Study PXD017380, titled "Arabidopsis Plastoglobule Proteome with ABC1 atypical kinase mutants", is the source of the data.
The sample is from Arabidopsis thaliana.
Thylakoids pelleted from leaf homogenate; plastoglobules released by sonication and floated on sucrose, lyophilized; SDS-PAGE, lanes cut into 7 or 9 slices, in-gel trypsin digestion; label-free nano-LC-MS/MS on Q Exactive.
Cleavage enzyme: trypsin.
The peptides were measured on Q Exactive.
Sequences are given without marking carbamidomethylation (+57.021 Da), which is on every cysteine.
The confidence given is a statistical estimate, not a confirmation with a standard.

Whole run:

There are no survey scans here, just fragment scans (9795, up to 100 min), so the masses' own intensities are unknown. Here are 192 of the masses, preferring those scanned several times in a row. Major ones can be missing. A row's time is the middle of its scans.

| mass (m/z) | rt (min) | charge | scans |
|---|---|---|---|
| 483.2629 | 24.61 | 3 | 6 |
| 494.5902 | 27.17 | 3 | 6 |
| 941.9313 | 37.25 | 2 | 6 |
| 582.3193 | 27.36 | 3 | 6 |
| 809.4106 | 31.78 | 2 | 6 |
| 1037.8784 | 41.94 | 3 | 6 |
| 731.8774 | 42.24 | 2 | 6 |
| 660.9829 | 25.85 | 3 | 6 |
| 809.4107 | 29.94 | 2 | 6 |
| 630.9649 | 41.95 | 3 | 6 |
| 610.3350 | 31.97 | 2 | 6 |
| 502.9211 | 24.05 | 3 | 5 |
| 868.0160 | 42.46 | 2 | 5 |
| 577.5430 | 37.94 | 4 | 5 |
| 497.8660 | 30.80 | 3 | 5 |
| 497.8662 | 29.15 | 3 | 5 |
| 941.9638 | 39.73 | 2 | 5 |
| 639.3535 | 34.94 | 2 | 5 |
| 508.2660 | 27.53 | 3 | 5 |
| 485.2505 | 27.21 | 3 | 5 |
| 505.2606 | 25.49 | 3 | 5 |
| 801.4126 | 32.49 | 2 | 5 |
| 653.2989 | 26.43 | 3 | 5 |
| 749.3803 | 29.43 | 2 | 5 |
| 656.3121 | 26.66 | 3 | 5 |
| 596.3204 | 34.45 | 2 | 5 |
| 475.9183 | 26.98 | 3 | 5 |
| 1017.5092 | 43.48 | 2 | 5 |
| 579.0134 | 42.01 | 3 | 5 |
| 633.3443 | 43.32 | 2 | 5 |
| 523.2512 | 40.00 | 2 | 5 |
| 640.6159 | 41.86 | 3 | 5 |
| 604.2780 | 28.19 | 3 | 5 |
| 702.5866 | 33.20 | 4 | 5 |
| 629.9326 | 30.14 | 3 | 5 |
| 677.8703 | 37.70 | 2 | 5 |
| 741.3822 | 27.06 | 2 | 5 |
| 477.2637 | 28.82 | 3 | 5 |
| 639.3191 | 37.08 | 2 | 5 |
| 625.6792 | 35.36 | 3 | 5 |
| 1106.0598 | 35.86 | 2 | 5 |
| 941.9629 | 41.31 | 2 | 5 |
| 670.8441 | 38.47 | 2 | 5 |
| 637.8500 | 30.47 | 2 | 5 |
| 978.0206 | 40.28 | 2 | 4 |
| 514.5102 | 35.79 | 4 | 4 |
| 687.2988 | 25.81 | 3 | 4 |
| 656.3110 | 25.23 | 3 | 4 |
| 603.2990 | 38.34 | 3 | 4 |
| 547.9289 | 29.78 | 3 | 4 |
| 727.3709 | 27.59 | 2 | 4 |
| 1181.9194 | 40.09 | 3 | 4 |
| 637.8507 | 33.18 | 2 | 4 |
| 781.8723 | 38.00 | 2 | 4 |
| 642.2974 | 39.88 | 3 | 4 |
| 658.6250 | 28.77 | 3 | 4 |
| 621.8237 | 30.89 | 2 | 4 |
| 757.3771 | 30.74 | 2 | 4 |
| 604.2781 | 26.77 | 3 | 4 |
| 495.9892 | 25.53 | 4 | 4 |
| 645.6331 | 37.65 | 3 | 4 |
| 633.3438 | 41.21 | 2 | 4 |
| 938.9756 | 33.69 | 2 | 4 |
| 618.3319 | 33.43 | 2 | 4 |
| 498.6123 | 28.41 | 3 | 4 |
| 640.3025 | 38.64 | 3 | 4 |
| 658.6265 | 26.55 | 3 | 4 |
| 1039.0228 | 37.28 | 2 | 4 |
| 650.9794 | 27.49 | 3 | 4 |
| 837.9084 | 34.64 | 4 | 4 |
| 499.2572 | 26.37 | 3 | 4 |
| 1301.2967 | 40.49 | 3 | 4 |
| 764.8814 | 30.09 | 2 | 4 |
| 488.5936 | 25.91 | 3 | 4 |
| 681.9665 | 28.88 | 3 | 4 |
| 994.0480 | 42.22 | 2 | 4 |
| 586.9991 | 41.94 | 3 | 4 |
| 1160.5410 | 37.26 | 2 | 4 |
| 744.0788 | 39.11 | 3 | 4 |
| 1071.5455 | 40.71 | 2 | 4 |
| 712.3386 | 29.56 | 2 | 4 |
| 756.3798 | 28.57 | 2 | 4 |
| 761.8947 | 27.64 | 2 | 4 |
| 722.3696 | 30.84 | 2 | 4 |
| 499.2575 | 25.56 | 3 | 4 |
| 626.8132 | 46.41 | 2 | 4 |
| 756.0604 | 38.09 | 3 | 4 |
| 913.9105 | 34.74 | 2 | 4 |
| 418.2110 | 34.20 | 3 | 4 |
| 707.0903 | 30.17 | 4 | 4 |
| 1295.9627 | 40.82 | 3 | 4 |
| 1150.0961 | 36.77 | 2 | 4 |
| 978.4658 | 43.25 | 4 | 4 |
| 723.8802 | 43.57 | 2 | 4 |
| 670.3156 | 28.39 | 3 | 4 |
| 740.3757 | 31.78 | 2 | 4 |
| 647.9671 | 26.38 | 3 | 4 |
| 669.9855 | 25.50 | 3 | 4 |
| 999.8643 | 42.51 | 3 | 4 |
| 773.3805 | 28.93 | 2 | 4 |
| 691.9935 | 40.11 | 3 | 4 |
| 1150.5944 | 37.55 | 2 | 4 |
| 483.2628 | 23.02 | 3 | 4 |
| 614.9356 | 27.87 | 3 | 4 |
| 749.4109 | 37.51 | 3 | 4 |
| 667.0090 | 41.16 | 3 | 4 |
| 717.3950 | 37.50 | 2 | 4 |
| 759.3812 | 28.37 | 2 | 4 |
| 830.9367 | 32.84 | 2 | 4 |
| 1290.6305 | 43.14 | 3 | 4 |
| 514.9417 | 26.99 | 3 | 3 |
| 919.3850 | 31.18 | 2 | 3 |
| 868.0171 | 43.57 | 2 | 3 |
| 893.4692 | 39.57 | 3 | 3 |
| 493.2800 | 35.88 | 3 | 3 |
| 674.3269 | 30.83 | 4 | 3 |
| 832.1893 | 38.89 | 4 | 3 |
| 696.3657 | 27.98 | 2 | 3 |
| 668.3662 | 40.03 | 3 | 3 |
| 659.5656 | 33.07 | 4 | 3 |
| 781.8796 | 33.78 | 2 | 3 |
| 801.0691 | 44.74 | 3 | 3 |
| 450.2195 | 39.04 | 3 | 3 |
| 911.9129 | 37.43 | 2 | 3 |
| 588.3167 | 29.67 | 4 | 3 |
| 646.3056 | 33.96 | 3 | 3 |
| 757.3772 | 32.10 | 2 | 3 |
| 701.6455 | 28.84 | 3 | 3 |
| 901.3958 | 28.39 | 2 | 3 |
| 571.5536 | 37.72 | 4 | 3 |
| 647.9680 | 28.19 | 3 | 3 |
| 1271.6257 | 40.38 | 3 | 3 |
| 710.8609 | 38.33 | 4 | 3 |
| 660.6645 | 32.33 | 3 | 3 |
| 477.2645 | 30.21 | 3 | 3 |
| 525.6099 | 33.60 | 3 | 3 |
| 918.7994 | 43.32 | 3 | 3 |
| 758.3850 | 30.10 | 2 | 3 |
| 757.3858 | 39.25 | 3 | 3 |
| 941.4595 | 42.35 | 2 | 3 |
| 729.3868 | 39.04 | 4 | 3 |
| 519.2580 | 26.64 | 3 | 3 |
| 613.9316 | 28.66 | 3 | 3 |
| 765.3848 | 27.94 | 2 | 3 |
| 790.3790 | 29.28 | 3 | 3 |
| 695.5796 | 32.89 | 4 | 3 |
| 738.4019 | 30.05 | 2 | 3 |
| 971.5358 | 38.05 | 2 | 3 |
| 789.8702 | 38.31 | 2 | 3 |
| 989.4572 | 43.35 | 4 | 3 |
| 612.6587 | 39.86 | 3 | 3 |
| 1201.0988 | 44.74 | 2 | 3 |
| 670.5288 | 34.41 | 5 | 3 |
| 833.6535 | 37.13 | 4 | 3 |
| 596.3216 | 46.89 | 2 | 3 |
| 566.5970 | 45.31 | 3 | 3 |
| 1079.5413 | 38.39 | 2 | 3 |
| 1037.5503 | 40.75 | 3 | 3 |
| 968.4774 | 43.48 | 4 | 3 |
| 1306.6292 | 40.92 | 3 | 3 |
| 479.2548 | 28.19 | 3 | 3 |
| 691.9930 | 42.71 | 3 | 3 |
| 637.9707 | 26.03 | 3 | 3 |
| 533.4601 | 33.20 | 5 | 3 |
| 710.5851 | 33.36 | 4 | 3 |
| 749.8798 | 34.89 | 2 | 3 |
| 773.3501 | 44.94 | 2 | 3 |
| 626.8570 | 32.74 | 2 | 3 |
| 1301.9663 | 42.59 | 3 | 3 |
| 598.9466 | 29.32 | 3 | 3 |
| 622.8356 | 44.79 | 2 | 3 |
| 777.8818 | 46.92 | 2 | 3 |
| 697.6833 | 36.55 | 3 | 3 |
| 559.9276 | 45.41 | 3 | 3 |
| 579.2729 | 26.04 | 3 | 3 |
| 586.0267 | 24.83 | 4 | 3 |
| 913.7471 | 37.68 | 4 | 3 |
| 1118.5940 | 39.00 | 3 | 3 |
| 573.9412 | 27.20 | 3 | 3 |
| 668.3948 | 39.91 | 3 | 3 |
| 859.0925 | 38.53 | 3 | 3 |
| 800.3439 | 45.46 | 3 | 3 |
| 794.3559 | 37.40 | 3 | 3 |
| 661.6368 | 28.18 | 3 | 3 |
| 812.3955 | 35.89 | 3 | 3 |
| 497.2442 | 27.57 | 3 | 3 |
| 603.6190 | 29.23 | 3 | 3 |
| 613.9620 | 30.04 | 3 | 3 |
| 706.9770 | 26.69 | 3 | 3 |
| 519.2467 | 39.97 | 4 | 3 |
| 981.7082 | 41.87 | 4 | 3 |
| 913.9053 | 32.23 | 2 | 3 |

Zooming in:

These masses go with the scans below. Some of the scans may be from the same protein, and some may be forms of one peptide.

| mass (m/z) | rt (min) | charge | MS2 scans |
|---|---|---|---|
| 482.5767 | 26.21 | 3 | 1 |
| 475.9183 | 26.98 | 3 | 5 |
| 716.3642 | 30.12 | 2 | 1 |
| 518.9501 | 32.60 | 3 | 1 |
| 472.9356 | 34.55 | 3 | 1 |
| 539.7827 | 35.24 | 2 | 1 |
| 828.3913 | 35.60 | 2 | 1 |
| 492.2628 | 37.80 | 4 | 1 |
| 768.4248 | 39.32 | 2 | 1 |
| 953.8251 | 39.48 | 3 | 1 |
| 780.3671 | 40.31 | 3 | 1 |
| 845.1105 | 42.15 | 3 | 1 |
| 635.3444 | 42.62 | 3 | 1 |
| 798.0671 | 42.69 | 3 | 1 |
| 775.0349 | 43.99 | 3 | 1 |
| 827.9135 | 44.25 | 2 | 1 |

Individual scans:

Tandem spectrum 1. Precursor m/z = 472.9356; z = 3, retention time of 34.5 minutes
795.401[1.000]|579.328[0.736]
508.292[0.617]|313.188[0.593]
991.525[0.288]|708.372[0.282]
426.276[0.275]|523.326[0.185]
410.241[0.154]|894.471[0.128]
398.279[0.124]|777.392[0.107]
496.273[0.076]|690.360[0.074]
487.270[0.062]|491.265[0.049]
Annotation: y7 at 795.401 | y5 at 579.328 | y4 at 508.292 | b3 at 313.188 | y9 at 991.525 | y6 at 708.372 | b4 at 426.276 | b5 at 523.326 | internal-AQIP at 410.241 | y8 at 894.471 | a4 at 398.279 | y7-18 at 777.392 | y9^2 at 496.273 | y6-18 at 690.360 | y4-17 at 491.265
Best match: IAQIPVSEAYLGR
ID confidence: confident

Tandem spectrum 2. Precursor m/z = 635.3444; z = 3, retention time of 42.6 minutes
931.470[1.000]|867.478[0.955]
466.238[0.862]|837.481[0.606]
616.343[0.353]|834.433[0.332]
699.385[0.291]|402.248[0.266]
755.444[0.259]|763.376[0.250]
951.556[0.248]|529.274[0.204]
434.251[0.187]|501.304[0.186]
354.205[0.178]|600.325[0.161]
Annotation: y8 at 931.470 | y8^2 at 466.238 | y5 at 616.343 | y6-64 at 699.385 | y3 at 402.248 | b8 at 755.444 | y6 at 763.376
Best match: LIFPGVGAFAPAM[Oxidation]DVLNR
ID confidence: probable

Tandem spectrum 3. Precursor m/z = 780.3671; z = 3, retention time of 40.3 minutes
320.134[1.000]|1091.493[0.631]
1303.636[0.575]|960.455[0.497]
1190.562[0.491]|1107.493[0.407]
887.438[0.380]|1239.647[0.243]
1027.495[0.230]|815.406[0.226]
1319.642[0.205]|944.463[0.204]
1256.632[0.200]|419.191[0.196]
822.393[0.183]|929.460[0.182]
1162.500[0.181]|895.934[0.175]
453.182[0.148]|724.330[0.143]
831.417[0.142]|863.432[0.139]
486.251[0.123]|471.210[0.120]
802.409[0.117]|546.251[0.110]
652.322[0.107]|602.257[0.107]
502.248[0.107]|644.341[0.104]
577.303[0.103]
Annotation: y9 at 1091.493 | y11 at 1303.636 | y8 at 960.455 | y10 at 1190.562 | y17^2 at 887.438 | y11-64 at 1239.647 | y9-64 at 1027.495 | b4 at 419.191 | y7 at 831.417 | y9^2 at 546.251 | y11^2 at 652.322 | y4 at 502.248
Best match: DGFVM[Oxidation]GEGAGVLVMESLEHAM[Oxidation]K
ID confidence: likely
Competing matches: DGFVM[Oxidation]GEGAGVLVM[Oxidation]ESLEHAMK (unlikely)

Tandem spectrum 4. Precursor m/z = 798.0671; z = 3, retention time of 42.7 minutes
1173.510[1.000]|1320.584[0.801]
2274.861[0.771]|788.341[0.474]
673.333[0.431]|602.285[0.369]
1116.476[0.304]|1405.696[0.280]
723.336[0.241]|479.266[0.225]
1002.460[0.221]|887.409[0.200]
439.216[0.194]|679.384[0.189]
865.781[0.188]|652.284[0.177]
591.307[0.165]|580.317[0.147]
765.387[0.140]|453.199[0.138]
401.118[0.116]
Annotation: y10 at 1173.510 | y11 at 1320.584 | y6 at 788.341 | y4 at 602.285 | y9 at 1116.476 | y8 at 1002.460 | y7 at 887.409 | y3 at 439.216 | y11-17^2 at 652.284
Best match: VVITGM[Oxidation]GLVSVFGNDVDAYYEK
ID confidence: probable

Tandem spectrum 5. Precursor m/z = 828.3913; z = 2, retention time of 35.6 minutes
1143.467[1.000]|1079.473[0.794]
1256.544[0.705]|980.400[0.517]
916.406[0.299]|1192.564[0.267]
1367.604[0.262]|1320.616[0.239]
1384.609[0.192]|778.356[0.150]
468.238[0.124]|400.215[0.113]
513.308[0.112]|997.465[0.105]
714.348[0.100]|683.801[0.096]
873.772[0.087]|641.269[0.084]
Annotation: y9 at 1143.467 | y9-64 at 1079.473 | y10 at 1256.544 | y8 at 980.400 | y8-64 at 916.406 | y11-17 at 1367.604 | y11-64 at 1320.616 | y11 at 1384.609 | y6 at 778.356 | y4 at 468.238 | b4 at 400.215 | b5 at 513.308 | y6-64 at 714.348 | y11-18^2 at 683.801
Best match: TAVQLYSDYM[Oxidation]SSFK
ID confidence: probable

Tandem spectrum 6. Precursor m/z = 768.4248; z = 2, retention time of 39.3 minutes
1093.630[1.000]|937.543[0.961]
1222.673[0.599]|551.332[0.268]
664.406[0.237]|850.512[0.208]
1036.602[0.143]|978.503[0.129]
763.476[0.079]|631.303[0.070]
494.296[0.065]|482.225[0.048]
Annotation: y11 at 1093.630 | y9 at 937.543 | y12 at 1222.673 | y6 at 664.406 | y8 at 850.512 | y10 at 1036.602 | y7 at 763.476 | y4 at 494.296 | b5-18 at 482.225
Best match: EALEGVSSVIGYAIK
ID confidence: confident

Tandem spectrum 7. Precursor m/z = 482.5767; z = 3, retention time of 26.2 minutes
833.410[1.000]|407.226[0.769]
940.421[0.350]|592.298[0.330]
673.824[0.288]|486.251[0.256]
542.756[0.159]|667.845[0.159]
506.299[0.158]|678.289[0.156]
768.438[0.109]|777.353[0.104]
Annotation: y7 at 833.410 | y3 at 407.226 | b8 at 940.421 | y10^2 at 592.298 | y11^2 at 673.824 | y9^2 at 542.756 | y4 at 506.299
Best match: VYVNHPDDVPYK
ID confidence: confident

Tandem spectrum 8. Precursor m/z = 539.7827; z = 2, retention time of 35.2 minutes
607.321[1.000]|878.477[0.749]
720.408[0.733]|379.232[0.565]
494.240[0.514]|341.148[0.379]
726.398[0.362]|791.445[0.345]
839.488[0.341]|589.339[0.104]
Annotation: y5 at 607.321 | y8 at 878.477 | y6 at 720.408 | y4 at 494.240 | b4-18 at 341.148 | y7 at 791.445
Best match: EASALLDGFR
ID confidence: confident

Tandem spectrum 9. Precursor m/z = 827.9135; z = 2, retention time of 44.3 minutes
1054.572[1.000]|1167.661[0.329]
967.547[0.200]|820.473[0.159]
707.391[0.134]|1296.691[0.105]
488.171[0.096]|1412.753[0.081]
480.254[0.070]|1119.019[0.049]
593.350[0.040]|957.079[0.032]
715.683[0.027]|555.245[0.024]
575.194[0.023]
Annotation: y9 at 1054.572 | y10 at 1167.661 | y8 at 967.547 | y7 at 820.473 | y6 at 707.391 | y11 at 1296.691 | b5 at 488.171 | y4 at 480.254 | y5 at 593.350
Best match: DGADEISFLNITGFR
ID confidence: confident

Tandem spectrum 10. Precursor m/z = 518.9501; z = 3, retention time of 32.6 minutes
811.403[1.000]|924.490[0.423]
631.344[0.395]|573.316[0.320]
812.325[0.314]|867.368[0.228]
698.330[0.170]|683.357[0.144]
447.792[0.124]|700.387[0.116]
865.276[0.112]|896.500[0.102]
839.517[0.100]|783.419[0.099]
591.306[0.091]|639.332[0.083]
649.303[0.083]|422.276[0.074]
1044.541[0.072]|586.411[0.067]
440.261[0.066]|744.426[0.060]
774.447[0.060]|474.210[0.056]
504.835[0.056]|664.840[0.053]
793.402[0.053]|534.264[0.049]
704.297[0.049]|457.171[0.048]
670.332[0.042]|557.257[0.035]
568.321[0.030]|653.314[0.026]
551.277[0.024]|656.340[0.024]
Annotation: b7 at 811.403 | b8 at 924.490 | y6 at 631.344 | b6 at 683.357 | a8 at 896.500 | a7 at 783.419 | y11^2 at 591.306 | b12-17^2 at 639.332 | y10 at 1044.541 | y7 at 744.426 | y12^2 at 664.840 | b7-18 at 793.402 | b5 at 568.321
Best match: LIFHGDQILGEANK
ID confidence: confident

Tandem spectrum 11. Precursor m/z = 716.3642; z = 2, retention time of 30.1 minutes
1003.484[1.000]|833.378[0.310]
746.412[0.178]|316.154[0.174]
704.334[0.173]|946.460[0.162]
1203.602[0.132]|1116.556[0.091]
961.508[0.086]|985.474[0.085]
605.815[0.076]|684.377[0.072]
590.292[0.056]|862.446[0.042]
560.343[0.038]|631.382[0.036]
Annotation: y9 at 1003.484 | y7 at 833.378 | b3 at 316.154 | y6 at 704.334 | y8 at 946.460 | y11 at 1203.602 | y10 at 1116.556 | y9-18 at 985.474 | y5 at 590.292
Best match: LDSIGLENTEANR
ID confidence: confident

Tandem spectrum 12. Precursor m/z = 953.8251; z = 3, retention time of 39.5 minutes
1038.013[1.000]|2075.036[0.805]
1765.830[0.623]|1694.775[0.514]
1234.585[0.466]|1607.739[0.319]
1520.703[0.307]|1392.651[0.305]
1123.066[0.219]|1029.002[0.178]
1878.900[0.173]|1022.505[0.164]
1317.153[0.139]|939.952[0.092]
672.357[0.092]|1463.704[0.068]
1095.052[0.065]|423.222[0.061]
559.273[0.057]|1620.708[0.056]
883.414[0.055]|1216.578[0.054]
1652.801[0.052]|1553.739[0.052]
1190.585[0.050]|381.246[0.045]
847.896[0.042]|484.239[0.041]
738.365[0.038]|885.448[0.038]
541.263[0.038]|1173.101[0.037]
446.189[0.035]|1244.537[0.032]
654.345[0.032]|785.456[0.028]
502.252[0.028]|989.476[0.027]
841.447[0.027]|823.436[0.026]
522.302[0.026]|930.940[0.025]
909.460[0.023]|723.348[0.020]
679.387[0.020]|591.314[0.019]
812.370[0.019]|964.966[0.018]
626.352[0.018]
Annotation: y20^2 at 1038.013 | y20 at 2075.036 | y17 at 1765.830 | y16 at 1694.775 | y10 at 1234.585 | y15 at 1607.739 | y14 at 1520.703 | y12 at 1392.651 | y22^2 at 1123.066 | y20-18^2 at 1029.002 | y18 at 1878.900 | y8 at 1022.505 | y26^2 at 1317.153 | y18^2 at 939.952 | b7 at 672.357 | y13 at 1463.704 | y3 at 423.222 | y17^2 at 883.414 | y10-18 at 1216.578 | y16^2 at 847.896 | y6 at 738.365 | y7 at 885.448 | b7-18 at 654.345 | b8 at 785.456 | y19^2 at 989.476 | y4 at 522.302 | y18-18^2 at 930.940 | y13-18^2 at 723.348
Best match: LISDSVGIPVIASSGAGTPDHFSEVFEK
ID confidence: confident

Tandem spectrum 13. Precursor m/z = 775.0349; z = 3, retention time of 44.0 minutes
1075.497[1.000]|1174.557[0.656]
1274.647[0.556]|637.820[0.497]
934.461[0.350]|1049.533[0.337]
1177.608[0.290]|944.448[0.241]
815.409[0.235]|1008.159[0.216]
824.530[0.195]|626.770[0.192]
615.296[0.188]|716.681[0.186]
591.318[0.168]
Annotation: y9 at 1075.497 | y10 at 1174.557 | y8 at 944.448 | y7 at 815.409 | y5 at 615.296
Best match: DGFVM[Oxidation]GEGAGVLVMESLEHAMK
ID confidence: possible

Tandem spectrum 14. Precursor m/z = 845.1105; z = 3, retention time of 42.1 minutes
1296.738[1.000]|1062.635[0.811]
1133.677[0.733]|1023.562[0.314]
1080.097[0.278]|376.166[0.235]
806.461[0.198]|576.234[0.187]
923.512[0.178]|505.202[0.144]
Annotation: y11 at 1296.738 | y9 at 1062.635 | y10 at 1133.677 | b5 at 576.234 | b4 at 505.202
Best match: DM[Oxidation]IEAISFSNLYAPEHLIINVK
ID confidence: possible

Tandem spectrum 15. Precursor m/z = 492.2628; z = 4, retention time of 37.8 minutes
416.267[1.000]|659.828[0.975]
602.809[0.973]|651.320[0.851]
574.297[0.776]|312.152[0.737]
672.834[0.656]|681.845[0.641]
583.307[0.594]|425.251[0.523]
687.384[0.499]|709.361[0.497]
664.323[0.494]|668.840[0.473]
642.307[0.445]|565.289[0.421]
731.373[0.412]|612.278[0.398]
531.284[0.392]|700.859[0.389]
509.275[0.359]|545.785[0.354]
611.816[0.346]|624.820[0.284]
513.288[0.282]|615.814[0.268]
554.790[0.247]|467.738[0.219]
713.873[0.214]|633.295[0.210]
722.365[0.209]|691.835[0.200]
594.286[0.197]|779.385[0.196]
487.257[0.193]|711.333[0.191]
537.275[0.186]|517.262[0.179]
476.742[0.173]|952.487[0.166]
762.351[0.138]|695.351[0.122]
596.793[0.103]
Annotation: y4 at 416.267 | b3-18 at 312.152 | b4-18 at 425.251 | y6 at 612.278 | y9-18^2 at 467.738 | y7 at 711.333 | y10-18^2 at 517.262 | y9^2 at 476.742 | y9 at 952.487 | y12-17^2 at 596.793
Best match: EVTIVNTGTVLQVGDGIAR + an aluminium ion in place of three protons (+23.958 Da) (site open)
ID confidence: possible

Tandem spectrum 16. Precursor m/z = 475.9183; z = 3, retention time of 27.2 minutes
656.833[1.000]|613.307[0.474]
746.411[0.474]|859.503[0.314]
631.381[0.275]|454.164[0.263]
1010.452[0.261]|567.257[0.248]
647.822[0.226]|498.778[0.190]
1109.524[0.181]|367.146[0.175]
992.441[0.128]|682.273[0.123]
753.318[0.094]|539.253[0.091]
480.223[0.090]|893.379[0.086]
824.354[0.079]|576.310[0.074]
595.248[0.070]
Annotation: no ion series assigned
Best match: no confident match

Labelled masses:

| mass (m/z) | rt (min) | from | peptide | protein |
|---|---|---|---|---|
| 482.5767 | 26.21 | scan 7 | VYVNHPDDVPYK | HISN4 |
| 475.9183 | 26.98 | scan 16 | unknown | - |
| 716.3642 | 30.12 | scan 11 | LDSIGLENTEANR | FBA2 |
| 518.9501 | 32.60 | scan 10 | LIFHGDQILGEANK | BAM5 |
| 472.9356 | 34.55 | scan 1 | IAQIPVSEAYLGR | atpA |
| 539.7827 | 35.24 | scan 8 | EASALLDGFR | TH1 |
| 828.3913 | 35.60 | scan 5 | TAVQLYSDYM[Oxidation]SSFK | BAM5 |
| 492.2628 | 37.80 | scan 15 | EVTIVNTGTVLQVGDGIAR plus an aluminium ion in place of three protons (+23.958 Da), site not determined (only a guess) | atpA, if the peptide is right |
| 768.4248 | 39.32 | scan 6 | EALEGVSSVIGYAIK | LYSA1 |
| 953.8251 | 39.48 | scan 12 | LISDSVGIPVIASSGAGTPDHFSEVFEK | HISN4 |
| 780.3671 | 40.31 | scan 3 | DGFVM[Oxidation]GEGAGVLVMESLEHAM[Oxidation]K (site uncertain) | KAS1 |
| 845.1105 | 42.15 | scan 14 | DM[Oxidation]IEAISFSNLYAPEHLIINVK (uncertain) | HISN8, if the peptide is right |
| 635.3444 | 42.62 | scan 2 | LIFPGVGAFAPAM[Oxidation]DVLNR | HISN4 |
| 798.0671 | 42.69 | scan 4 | VVITGM[Oxidation]GLVSVFGNDVDAYYEK | KAS1 |
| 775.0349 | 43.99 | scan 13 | DGFVM[Oxidation]GEGAGVLVMESLEHAMK (uncertain) | KAS1, if the peptide is right |
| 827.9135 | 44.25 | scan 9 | DGADEISFLNITGFR | HISN4 |

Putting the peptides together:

- Scans 2, 7, 9 and 12: 4 peptides of Imidazole glycerol phosphate synthase hisHF, chloroplastic (HISN4, Q9SZ30). These scans cover residues 103-120, 333-347, 451-462 and 530-557 of its 592 residues.
- Scans 3 and 4: 2 peptides of 3-oxoacyl-[acyl-carrier-protein] synthase I, chloroplastic (KAS1, P52410). These scans cover residues 63-84 and 288-309 of its 473 residues. Scan 13 may belong here too.
- Scans 5 and 10: 2 peptides of Beta-amylase 5 (BAM5, P25853). These scans cover residues 152-165 and 273-286 of its 498 residues.